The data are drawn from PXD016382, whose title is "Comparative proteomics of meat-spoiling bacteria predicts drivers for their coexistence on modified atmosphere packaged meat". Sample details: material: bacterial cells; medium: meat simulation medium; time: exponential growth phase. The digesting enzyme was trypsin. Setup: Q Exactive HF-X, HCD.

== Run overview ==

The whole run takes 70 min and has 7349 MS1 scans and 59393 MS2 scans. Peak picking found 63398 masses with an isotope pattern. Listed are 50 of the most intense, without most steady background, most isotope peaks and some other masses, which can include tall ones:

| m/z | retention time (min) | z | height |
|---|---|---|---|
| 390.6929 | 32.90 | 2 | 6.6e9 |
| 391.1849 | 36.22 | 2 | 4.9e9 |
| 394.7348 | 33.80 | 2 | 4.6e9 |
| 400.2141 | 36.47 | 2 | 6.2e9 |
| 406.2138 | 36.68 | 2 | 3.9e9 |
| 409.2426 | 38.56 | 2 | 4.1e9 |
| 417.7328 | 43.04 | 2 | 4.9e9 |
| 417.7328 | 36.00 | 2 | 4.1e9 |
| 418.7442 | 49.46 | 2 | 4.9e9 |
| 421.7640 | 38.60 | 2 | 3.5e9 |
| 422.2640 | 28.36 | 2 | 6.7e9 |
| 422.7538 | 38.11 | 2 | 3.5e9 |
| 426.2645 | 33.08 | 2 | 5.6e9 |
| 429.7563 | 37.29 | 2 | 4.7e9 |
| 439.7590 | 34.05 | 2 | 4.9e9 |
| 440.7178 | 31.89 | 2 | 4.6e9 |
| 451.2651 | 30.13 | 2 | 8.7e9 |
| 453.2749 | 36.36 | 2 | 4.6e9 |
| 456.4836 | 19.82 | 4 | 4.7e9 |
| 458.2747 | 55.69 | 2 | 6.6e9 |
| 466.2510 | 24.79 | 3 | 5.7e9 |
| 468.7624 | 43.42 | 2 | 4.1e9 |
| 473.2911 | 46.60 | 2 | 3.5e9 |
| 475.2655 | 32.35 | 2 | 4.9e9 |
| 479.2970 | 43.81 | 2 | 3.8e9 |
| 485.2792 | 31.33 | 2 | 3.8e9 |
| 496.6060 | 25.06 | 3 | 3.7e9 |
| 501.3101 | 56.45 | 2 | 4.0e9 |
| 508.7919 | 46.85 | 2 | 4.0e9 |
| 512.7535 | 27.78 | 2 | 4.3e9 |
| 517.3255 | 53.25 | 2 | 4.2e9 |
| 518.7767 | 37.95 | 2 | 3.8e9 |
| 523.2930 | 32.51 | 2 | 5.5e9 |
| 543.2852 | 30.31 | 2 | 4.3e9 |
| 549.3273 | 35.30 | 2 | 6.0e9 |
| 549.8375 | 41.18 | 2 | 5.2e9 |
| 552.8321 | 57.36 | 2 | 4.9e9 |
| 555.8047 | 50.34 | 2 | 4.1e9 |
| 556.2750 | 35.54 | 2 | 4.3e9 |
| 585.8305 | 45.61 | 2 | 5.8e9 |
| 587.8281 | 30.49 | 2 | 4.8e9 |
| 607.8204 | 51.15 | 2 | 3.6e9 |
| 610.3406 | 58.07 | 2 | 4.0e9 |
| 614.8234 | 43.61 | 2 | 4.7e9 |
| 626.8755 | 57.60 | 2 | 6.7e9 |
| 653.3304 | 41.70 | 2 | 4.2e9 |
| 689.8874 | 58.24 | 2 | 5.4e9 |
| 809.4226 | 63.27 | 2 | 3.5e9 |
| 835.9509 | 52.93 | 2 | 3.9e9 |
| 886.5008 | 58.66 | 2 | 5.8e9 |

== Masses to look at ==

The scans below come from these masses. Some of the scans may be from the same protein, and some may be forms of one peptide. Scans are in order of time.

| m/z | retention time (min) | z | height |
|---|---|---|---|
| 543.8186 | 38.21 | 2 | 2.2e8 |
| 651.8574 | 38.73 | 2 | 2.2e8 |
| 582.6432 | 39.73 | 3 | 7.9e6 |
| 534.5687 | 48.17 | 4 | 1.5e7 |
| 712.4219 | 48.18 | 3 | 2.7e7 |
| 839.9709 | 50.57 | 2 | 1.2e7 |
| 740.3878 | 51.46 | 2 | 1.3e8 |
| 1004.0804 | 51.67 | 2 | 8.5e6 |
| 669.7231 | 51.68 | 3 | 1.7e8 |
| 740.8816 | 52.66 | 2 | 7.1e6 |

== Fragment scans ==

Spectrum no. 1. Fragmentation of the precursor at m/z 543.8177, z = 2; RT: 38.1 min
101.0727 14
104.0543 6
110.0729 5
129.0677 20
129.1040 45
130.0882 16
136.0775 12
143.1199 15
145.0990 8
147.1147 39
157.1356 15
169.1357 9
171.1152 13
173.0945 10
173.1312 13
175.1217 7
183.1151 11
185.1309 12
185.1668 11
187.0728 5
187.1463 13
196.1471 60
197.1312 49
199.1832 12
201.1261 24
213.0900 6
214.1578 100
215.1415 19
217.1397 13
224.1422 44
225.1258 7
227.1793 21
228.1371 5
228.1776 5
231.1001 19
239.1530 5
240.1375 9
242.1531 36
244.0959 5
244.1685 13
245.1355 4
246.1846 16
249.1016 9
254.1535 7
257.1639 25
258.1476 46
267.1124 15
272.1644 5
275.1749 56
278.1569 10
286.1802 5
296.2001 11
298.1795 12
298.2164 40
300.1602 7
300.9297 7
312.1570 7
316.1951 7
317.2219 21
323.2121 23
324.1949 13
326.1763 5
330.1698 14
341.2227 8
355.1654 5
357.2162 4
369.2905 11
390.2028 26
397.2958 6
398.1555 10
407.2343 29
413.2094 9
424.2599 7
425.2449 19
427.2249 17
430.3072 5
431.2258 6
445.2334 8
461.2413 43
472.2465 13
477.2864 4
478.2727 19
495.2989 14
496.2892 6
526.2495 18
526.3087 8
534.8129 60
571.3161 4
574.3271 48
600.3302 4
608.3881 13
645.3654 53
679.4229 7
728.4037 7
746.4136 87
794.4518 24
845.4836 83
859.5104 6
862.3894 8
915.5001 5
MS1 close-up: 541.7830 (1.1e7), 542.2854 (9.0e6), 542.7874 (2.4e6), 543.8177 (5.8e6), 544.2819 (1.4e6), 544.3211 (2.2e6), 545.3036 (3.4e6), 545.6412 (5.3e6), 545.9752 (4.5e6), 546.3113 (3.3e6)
Possible sequences:
1. QIVTALADQK [almost certain, 99%]
Source protein: Large ribosomal subunit protein bL9 (rplI, A0A9Q3SVY4)
Peaks accounted for:
101.0727  a1
129.1040  y1-H2O
130.0882  y1-NH3
145.0990  TA-CO internal
147.1147  y1
157.1356  AL-CO internal
173.0945  TA internal
173.1312  VT-CO internal
183.1151  VT-H2O internal
185.1309  AL internal
187.0728  AD internal
201.1261  VT internal
214.1578  a2
224.1422  b2-H2O
225.1258  b2-NH3
242.1531  b2
244.0959  DQ internal
254.1535  VTA-H2O internal
257.1639  y2-H2O
258.1476  y2-NH3
272.1644  VTA internal
275.1749  y2
286.1802  TAL internal
300.1602  LAD internal
323.2121  b3-H2O
324.1949  b3-NH3
341.2227  b3
357.2162  TALA internal
390.2028  y3
424.2599  b4-H2O
425.2449  b4-NH3
461.2413  y4
495.2989  b5-H2O
534.8129  p-H2O(2+)
574.3271  y5
608.3881  b6-H2O
645.3654  y6
679.4229  b7-H2O
728.4037  y7-H2O
746.4136  y7
794.4518  b8-H2O
845.4836  y8

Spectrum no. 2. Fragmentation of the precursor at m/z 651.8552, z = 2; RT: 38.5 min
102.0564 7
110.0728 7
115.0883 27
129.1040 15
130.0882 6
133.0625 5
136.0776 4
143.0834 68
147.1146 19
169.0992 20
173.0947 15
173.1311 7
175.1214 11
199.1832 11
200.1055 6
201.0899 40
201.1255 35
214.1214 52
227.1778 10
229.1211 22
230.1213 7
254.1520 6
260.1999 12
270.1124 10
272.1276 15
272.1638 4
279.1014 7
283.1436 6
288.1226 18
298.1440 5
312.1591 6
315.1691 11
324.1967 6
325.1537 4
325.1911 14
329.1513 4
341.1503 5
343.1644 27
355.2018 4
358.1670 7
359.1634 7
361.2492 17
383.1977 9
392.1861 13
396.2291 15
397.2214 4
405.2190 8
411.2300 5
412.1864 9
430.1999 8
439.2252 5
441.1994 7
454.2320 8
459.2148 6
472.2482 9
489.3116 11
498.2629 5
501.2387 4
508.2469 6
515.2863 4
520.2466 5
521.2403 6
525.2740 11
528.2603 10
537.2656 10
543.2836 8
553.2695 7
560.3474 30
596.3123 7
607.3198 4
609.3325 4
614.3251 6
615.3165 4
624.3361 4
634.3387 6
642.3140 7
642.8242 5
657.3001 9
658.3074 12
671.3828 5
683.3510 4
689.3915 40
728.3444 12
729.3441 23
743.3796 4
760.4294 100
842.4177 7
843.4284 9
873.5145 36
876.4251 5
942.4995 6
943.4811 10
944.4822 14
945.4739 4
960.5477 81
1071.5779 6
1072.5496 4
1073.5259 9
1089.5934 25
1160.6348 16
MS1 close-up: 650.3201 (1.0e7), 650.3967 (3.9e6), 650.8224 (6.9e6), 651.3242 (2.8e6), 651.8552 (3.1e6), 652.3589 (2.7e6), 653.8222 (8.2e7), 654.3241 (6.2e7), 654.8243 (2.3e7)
Possible sequences:
1. AAAESLAEAQTLK [almost certain, 99%]
Source protein: Large ribosomal subunit protein bL9 (rplI, A0A9Q3SVY4)
Peaks accounted for:
102.0564  immonium E
115.0883  a2
129.1040  y1-H2O
130.0882  y1-NH3
143.0834  b2
147.1146  y1
173.0947  AE-CO internal
173.1311  SL-CO internal
200.1055  AQ internal
201.0899  AE internal
201.1255  SL internal
214.1214  b3
254.1520  SLA-H2O internal
260.1999  y2
270.1124  AES-H2O internal
272.1276  AAE internal
272.1638  SLA internal
288.1226  AES internal
315.1691  a4
325.1537  b4-H2O
329.1513  EAQ internal
343.1644  b4
359.1634  AAES internal
361.2492  y3
412.1864  b5-H2O
430.1999  b5
489.3116  y4
515.2863  a6
525.2740  b6-H2O
543.2836  b6
560.3474  y5
596.3123  b7-H2O
614.3251  b7
671.3828  y6-H2O
689.3915  y6
760.4294  y7
873.5145  y8
960.5477  y9
1071.5779  y10-H2O
1089.5934  y10
1160.6348  y11
Further peaks fit a co-eluting peptide: DLETIAHDTER, charge 2, m/z 650.32; its peaks: y1 175.1214, b2 229.1211, b3 358.1670, b4 459.2148, y4 520.2466, y5 657.3001, y6 728.3444

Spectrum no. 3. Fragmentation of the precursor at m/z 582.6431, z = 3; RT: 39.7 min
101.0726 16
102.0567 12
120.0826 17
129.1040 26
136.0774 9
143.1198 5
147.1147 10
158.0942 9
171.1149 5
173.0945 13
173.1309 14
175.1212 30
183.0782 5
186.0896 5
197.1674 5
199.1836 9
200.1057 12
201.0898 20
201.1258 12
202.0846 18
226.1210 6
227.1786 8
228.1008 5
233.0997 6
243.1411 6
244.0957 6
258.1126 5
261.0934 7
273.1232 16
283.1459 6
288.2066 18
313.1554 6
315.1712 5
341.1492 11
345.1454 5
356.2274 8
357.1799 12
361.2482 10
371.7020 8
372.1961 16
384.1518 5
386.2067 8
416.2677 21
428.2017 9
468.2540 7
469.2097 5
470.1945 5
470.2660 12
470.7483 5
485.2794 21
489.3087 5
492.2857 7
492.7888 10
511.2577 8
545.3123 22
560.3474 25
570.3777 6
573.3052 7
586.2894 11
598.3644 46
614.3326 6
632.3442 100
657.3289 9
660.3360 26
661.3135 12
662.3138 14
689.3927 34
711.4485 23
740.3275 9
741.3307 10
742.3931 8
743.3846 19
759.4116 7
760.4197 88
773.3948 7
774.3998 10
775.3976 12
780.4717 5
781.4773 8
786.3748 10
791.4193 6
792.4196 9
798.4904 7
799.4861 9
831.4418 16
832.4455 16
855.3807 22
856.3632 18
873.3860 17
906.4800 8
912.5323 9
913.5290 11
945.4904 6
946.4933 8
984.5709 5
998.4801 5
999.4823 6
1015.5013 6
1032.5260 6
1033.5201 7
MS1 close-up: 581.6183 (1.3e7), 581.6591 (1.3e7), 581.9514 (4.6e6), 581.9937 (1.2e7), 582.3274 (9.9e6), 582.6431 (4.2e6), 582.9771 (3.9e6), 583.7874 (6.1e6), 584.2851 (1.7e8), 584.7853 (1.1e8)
Compared with scan 2, this peptide measures about 443.21 Da heavier. The peaks in common include that scan's y1, y3, y4, y5, y6 and y7. Moved by the same mass: that scan's b2 to 586.2894 (b6 here), b3 to 657.3289 (b7 here), b4 to 786.3748 (b8 here).
Possible sequences:
1. AEDKAAAESLAEAQTLK [almost certain, 99%]
Source protein: Large ribosomal subunit protein bL9 (rplI, A0A9Q3SVY4)
Peaks accounted for:
101.0726  immonium Q
102.0567  immonium E
129.1040  y1-H2O
147.1147  y1
173.0945  a2
183.0782  b2-H2O
201.0898  b2
315.1712  DKA internal
361.2482  y3
386.2067  DKAA internal
428.2017  b9-H2O(2+)
489.3087  y4
560.3474  y5
586.2894  b6
657.3289  b7
689.3927  y6
760.4197  y7
786.3748  b8

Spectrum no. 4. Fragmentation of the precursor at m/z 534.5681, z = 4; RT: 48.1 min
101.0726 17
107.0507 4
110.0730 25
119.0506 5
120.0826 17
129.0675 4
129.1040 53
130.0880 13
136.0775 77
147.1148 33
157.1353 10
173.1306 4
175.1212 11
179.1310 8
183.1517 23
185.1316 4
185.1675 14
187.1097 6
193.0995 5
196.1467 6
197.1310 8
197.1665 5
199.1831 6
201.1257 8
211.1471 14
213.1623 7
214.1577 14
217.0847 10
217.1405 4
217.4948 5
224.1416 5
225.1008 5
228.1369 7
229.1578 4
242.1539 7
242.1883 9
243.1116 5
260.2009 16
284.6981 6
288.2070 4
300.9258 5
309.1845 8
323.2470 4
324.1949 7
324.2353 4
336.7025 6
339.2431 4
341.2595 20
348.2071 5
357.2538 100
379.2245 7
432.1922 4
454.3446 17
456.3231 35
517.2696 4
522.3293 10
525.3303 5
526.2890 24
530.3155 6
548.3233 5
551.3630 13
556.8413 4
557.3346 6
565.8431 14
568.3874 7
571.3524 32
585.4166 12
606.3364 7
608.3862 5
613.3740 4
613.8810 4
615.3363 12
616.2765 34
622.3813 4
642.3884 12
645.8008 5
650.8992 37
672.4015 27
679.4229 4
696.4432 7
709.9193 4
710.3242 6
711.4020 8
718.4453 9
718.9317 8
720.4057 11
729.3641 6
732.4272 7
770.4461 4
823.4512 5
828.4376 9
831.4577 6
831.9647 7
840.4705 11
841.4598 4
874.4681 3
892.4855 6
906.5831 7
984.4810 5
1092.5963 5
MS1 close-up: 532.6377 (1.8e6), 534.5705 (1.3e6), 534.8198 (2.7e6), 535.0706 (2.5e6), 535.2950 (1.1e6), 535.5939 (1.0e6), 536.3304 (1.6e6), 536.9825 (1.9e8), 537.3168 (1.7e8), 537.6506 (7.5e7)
Possible sequences:
1. KLVLNQPIHSLGYTDVPLK [almost certain, 99%]
Source protein: Large ribosomal subunit protein bL9 (rplI, A0A9Q3SVY4)
Peaks accounted for:
101.0726  immonium Q
110.0730  immonium H
129.1040  y1-H2O
130.0880  y1-NH3
136.0775  immonium Y
147.1148  y1
173.1306  SL-CO internal
179.1310  y3(2+)
183.1517  PI-CO internal
185.1675  LV-CO internal
197.1310  VP internal
201.1257  SL internal
211.1471  PI internal
213.1623  LV internal
217.0847  TD internal
225.1008  HS internal
228.1369  LN internal
242.1883  b2
243.1116  NQ internal
260.2009  y2
284.6981  b5(2+)
323.2470  b3-H2O
324.2353  b3-NH3
336.7025  y6(2+)
339.2431  y3-H2O
341.2595  b3
348.2071  PIH internal
357.2538  y3
454.3446  b4
456.3231  y4
522.3293  b9(2+)
530.3155  p-NH3(4+)
548.3233  PIHSL internal
551.3630  b5-NH3
556.8413  b10-H2O(2+)
557.3346  b10-NH3(2+)
565.8431  b10(2+)
568.3874  b5
571.3524  y5
606.3364  y11-H2O(2+)
613.3740  b11-H2O(2+)
613.8810  b11-NH3(2+)
615.3363  y11(2+)
622.3813  b11(2+)
642.3884  b12-NH3(2+)
650.8992  b12(2+)
672.4015  y6
679.4229  b6-NH3
696.4432  b6
711.4020  y13-H2O(2+)
720.4057  y13(2+)
732.4272  b13(2+)
831.4577  b15-H2O(2+)
831.9647  b15-NH3(2+)
840.4705  b15(2+)
841.4598  y15(2+)
874.4681  y8-H2O
892.4855  y8
906.5831  b8
1092.5963  y10
Further peaks fit a co-eluting peptide: QIVIPSHFE, charge 2, m/z 535.30; its peaks: b2 242.1539, y3 432.1922, y5 616.2765, y6 729.3641, y7 828.4376

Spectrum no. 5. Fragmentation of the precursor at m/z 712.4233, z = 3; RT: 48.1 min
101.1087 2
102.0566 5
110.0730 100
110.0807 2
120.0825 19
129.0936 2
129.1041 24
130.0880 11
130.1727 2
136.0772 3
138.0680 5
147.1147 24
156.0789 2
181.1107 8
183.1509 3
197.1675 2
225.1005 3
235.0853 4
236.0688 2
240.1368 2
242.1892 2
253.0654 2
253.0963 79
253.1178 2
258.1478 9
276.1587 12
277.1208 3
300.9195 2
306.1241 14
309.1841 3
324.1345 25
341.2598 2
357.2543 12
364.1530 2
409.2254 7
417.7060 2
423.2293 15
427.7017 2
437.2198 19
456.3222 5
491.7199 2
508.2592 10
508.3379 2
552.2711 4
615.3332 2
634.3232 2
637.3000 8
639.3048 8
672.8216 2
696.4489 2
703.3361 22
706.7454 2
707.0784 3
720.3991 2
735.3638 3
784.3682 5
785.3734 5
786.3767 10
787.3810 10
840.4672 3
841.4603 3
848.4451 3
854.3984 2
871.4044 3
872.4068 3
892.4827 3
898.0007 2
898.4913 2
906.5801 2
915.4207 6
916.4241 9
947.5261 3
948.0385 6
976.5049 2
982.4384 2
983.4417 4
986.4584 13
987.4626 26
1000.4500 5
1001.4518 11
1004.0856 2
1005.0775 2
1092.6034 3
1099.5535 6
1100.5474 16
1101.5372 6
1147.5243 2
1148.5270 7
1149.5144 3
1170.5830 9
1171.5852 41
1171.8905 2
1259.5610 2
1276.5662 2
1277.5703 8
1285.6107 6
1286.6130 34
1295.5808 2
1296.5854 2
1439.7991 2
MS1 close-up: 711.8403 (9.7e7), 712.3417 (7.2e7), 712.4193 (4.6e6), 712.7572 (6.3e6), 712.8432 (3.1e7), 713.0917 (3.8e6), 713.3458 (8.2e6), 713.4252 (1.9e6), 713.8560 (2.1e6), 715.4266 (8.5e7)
Same neutral mass as scan 4, at another charge and at about the same time. The peaks in common include that scan's y1, y3, y4, y8, y10, y11(2+), y13(2+) and y15(2+).
Possible sequences:
1. KLVLNQPIHSLGYTDVPLK [almost certain, 99%]
Source protein: Large ribosomal subunit protein bL9 (rplI, A0A9Q3SVY4)
Peaks accounted for:
101.1087  a1
110.0730  immonium H
129.1041  y1-H2O
130.0880  y1-NH3
136.0772  immonium Y
147.1147  y1
240.1368  SLG-H2O internal
242.1892  b2
258.1478  SLG internal
341.2598  b3
357.2543  y3
409.2254  y7-H2O(2+)
456.3222  y4
615.3332  y11(2+)
696.4489  b6
706.7454  p-NH3(3+)
707.0784  p-NH3(3+)+i
720.3991  y13(2+)
840.4672  b15(2+)
841.4603  y15(2+)
892.4827  y8
898.0007  y16(2+)
906.5801  b8
947.5261  y17(2+)
1004.0856  y18(2+)
1092.6034  y10
1439.7991  y13
Further peaks fit a co-eluting peptide: HDALAEFSEFEK, charge 2, m/z 711.84; its peaks: b2 253.0963, y2 276.1587, b3 324.1345, y3 423.2293, b4 437.2198, b5 508.2592, y4 552.2711, b6 637.3000, y5 639.3048, b7 784.3682, y6 786.3767, b8 871.4044, y7 915.4207, y8 986.4584, b9 1000.4500, y10 1170.5830, b11 1276.5662, y11 1285.6107

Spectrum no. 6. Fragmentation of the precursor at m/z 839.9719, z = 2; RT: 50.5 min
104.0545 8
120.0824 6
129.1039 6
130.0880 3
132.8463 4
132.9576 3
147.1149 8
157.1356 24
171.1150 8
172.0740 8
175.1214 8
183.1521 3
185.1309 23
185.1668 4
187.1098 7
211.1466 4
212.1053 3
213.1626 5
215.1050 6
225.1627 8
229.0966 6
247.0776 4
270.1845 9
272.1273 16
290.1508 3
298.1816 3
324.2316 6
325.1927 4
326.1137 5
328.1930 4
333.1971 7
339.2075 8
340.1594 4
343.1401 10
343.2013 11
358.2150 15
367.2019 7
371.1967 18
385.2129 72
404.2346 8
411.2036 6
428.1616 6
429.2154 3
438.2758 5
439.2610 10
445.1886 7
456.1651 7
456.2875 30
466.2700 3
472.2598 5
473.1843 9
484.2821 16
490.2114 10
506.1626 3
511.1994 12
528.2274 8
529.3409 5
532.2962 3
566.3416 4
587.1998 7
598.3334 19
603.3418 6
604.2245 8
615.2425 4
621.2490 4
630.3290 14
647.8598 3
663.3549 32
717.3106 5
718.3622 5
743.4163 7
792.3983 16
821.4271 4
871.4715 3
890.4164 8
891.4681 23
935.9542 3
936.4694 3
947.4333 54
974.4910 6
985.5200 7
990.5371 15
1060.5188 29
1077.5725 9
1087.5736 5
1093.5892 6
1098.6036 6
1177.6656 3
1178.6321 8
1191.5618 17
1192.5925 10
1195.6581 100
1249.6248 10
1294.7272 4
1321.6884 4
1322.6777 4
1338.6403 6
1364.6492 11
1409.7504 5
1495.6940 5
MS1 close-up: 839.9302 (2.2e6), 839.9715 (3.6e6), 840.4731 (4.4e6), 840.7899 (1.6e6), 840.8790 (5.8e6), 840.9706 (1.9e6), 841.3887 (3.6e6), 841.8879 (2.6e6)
Possible sequences:
1. LGVDVPLNQLGTNPNK [almost certain, 99%]
Source protein: Hydrolase (KIJ12_09110, A0A9Q3XTP2)
Peaks accounted for:
129.1039  y1-H2O
130.0880  y1-NH3
147.1149  y1
171.1150  b2
270.1845  b3
272.1273  GVD internal
325.1927  PLN internal
358.2150  y3
367.2019  b4-H2O
371.1967  GVDV internal
385.2129  b4
456.2875  a5
466.2700  b5-H2O
472.2598  y4
484.2821  b5
598.3334  y11(2+)
630.3290  y6
743.4163  y7
871.4715  y8
985.5200  y9
1098.6036  y10
1178.6321  y11-NH3
1195.6581  y11
1294.7272  y12
1409.7504  y13
Further peaks fit a co-eluting peptide: NGGNFMIGGDDAQAWK, charge 2, m/z 840.88; its peaks: b2 172.0740, b3 229.0966, y2 333.1971, b4 343.1401, y3 404.2346, b5 490.2114, y4 532.2962, b6 621.2490, y6 718.3622, y8 890.4164, y9 947.4333, y10 1060.5188, y11 1191.5618, y12 1338.6403

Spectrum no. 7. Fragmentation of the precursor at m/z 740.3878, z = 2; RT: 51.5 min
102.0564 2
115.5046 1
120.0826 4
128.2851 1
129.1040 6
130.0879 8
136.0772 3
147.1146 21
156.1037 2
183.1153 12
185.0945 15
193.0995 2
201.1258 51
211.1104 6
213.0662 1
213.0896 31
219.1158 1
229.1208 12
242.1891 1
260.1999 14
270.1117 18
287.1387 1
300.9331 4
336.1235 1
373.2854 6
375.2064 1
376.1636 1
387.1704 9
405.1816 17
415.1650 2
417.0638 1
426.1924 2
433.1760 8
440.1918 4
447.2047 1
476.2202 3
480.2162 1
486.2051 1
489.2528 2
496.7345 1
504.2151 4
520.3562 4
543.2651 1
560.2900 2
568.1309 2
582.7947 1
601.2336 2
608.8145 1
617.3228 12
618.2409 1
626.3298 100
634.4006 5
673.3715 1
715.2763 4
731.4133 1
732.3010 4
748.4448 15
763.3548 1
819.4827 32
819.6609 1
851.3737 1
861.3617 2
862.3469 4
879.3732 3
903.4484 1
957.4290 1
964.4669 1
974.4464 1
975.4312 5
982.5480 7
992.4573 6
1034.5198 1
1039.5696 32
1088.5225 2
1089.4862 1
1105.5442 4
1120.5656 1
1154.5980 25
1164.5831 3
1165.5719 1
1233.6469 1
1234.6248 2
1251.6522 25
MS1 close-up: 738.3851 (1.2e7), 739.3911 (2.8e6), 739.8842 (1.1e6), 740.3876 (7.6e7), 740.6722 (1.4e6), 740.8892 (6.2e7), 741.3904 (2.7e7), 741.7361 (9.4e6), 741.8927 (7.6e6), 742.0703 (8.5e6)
Possible sequences:
1. EVPDGYANNFLIK [almost certain, 99%]
Source protein: Large ribosomal subunit protein bL9 (rplI, A0A9Q3SVY4)
Peaks accounted for:
102.0564  a1
120.0826  immonium F
129.1040  y1-H2O
130.0879  y1-NH3
136.0772  immonium Y
147.1146  y1
185.0945  PD-CO internal
201.1258  a2
211.1104  b2-H2O
213.0896  PD internal
229.1208  b2
242.1891  y2-H2O
260.1999  y2
270.1117  PDG internal
336.1235  DGY internal
373.2854  y3
375.2064  NFL internal
376.1636  NNF internal
433.1760  PDGY internal
447.2047  ANNF internal
480.2162  b5-H2O
489.2528  NNFL internal
504.2151  PDGYA internal
520.3562  y4
617.3228  y11-H2O(2+)
626.3298  y11(2+)
634.4006  y5
731.4133  y6-NH3
748.4448  y6
819.4827  y7
982.5480  y8
1039.5696  y9
1089.4862  b10-H2O
1154.5980  y10
1233.6469  y11-H2O
1234.6248  y11-NH3
1251.6522  y11

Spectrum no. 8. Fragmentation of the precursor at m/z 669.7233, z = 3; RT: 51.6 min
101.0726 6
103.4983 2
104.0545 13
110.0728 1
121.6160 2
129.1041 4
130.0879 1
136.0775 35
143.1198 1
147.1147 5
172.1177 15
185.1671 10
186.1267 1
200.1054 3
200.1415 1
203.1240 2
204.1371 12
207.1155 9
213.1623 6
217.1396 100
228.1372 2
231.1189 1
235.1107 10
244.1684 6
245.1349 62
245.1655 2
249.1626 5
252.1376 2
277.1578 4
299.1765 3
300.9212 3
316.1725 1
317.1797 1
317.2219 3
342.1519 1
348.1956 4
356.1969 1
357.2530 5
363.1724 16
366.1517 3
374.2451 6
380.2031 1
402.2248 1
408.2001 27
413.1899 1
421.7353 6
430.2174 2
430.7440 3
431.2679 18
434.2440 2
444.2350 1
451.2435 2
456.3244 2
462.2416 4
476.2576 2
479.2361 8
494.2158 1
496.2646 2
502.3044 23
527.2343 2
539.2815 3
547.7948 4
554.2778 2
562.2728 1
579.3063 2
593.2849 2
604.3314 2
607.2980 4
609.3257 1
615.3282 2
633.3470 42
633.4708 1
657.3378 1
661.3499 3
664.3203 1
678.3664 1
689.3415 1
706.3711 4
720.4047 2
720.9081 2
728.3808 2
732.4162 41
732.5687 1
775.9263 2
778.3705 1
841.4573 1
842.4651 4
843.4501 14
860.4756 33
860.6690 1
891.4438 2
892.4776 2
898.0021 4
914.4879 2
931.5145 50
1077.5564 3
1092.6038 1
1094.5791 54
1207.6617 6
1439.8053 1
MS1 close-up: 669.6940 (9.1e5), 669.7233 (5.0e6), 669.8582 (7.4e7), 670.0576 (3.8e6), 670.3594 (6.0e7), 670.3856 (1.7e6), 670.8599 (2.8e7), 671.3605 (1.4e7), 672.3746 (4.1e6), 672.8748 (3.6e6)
Relative to scan 4, the neutral mass is about 128.10 Da lighter. Recurring here: that scan's y1, y3, y4, y8, y10, y11(2+), y13(2+) and y15(2+). Shifted by that mass: scan 4's b3 to 213.1623 (b2 here).
Possible sequences:
1. LVLNQPIHSLGYTDVPLK [highly likely, 90%]
Source protein: Large ribosomal subunit protein bL9 (rplI, A0A9Q3SVY4)
Peaks accounted for:
101.0726  immonium Q
110.0728  immonium H
129.1041  y1-H2O
130.0879  y1-NH3
136.0775  immonium Y
147.1147  y1
185.1671  a2
213.1623  b2
357.2530  y3
456.3244  y4
615.3282  y11(2+)
720.4047  y13(2+)
720.9081  y13(2+)+i
775.9263  y14-NH3(2+)
841.4573  y15(2+)
892.4776  y8
898.0021  y16(2+)
1092.6038  y10
1439.8053  y13

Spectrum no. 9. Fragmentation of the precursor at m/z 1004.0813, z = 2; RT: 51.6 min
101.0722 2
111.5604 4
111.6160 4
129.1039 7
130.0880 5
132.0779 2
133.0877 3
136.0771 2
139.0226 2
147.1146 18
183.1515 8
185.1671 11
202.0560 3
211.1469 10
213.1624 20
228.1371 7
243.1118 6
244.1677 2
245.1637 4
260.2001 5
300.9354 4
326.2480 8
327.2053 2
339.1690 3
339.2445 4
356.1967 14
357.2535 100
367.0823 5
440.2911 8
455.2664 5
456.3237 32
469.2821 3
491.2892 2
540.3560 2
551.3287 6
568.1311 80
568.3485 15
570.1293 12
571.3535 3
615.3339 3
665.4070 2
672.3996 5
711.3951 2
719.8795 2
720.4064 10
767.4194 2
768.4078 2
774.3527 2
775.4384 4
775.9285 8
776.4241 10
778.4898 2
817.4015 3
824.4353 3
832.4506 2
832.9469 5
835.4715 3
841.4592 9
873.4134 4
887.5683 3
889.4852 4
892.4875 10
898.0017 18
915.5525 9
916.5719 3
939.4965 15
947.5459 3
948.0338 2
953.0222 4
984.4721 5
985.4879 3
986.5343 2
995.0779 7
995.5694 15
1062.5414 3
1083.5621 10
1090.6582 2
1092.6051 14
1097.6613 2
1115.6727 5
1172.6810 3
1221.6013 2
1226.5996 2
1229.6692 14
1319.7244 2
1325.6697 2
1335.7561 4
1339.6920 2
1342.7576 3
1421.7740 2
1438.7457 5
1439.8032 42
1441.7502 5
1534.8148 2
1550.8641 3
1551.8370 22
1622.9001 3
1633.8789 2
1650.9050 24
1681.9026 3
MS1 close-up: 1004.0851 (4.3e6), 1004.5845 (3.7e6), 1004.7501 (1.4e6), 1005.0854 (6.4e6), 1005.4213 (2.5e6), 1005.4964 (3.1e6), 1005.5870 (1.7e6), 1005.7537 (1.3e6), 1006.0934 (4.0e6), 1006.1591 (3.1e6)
The same neutral mass as scan 8, in a different charge state and at about the same time. Shared peaks include scan 8's y4, y8, y10, y11(2+), y13, y13(2+), y15(2+) and y16(2+).
Possible sequences:
1. LVLNQPIHSLGYTDVPLK [almost certain, 99%]
Source protein: Large ribosomal subunit protein bL9 (rplI, A0A9Q3SVY4)
Peaks accounted for:
101.0722  immonium Q
129.1039  y1-H2O
130.0880  y1-NH3
136.0771  immonium Y
147.1146  y1
183.1515  PI-CO internal
185.1671  a2
211.1469  PI internal
213.1624  b2
228.1371  LN internal
243.1118  NQ internal
260.2001  y2
326.2480  b3
327.2053  VLN internal
339.2445  y3-H2O
356.1967  LNQ internal
357.2535  y3
440.2911  b4
455.2664  VLNQ internal
456.3237  y4
540.3560  a5
551.3287  b5-NH3
568.3485  b5
571.3535  y5
615.3339  y11(2+)
665.4070  b6
672.3996  y6
711.3951  y13-H2O(2+)
720.4064  y13(2+)
767.4194  b14-H2O(2+)
775.4384  y14-H2O(2+)
775.9285  y14-NH3(2+)
776.4241  b14(2+)
778.4898  b7
832.4506  y15-H2O(2+)
832.9469  y15-NH3(2+)
835.4715  y7
841.4592  y15(2+)
889.4852  y16-NH3(2+)
892.4875  y8
898.0017  y16(2+)
915.5525  b8
947.5459  y17(2+)
995.0779  p-H2O(2+)
995.5694  p-NH3(2+)
1092.6051  y10
1097.6613  b10-H2O
1115.6727  b10
1172.6810  b11
1229.6692  y11
1335.7561  b12
1342.7576  y12
1439.8032  y13
1534.8148  b14-NH3
1551.8370  b14
1622.9001  a15
1633.8789  b15-NH3
1650.9050  b15
1681.9026  y15

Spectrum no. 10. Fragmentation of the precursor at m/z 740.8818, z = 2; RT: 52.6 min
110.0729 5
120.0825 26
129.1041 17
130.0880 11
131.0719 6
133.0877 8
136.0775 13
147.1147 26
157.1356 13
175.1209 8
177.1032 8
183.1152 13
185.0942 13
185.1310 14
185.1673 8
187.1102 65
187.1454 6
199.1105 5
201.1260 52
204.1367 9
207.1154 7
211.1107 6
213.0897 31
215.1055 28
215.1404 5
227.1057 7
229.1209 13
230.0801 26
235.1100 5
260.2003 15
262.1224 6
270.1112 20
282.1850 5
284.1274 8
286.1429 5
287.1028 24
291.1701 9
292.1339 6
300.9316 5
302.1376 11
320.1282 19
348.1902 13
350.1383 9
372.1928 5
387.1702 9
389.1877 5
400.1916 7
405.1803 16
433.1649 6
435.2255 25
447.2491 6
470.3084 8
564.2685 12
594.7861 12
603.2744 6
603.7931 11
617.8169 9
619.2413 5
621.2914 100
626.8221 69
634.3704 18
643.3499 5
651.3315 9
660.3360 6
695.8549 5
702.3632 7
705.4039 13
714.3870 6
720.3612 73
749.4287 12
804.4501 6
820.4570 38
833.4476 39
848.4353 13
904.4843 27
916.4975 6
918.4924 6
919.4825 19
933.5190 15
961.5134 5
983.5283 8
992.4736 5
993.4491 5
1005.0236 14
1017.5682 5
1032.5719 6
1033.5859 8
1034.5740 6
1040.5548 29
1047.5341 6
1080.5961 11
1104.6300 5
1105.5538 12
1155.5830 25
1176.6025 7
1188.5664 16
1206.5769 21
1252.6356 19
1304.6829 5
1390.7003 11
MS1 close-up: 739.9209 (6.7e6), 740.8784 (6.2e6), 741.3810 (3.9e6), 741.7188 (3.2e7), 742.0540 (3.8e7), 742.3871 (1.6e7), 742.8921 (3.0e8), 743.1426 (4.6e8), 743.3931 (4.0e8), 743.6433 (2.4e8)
Compared with scan 7, this peptide measures about 0.99 Da heavier. Shared peaks include scan 7's b2, y1 and y2. Moved by the same mass: scan 7's y6 to 749.4287, y8 to 983.5283, y9 to 1040.5548, y10 to 1155.5830, y11 to 1252.6356.
Possible sequences:
1. EVPDGYANN[Deamidated]FLIK [about even, 50%]
2. EVPDGYAN[Deamidated]NFLIK [about even, 45%]
Localization is not certain.
Source protein: Large ribosomal subunit protein bL9 (rplI, A0A9Q3SVY4)
Peaks accounted for, assuming the first:
120.0825  immonium F
129.1041  y1-H2O
130.0880  y1-NH3
136.0775  immonium Y
147.1147  y1
201.1260  a2
211.1107  b2-H2O
229.1209  b2
260.2003  y2
270.1112  PDG internal
292.1339  GYA internal
617.8169  y11-H2O(2+)
626.8221  y11(2+)
749.4287  y6
983.5283  y8
1040.5548  y9
1155.5830  y10
1252.6356  y11

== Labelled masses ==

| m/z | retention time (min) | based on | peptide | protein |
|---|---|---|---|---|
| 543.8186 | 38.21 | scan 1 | QIVTALADQK | rplI |
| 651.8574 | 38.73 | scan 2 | AAAESLAEAQTLK | rplI |
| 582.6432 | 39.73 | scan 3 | AEDKAAAESLAEAQTLK | rplI |
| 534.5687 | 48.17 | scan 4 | KLVLNQPIHSLGYTDVPLK | rplI |
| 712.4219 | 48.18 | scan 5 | KLVLNQPIHSLGYTDVPLK | rplI |
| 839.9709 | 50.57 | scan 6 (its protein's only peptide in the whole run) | LGVDVPLNQLGTNPNK | Hydrolase (A0A9Q3XTP2) (rests on one peptide) |
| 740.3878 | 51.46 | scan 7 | EVPDGYANNFLIK | rplI |
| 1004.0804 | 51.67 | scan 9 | LVLNQPIHSLGYTDVPLK | rplI |
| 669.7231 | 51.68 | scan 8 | LVLNQPIHSLGYTDVPLK | rplI |
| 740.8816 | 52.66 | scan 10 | EVPDGYANN[Deamidated]FLIK (site uncertain) | rplI |

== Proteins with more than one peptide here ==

- Scans 1, 2, 3, 4, 5, 7, 8, 9 and 10: 6 peptides of Large ribosomal subunit protein bL9 (rplI, A0A9Q3SVY4). These scans cover residues 20-32, 53-69, 99-108 and 116-134 of its 150 residues.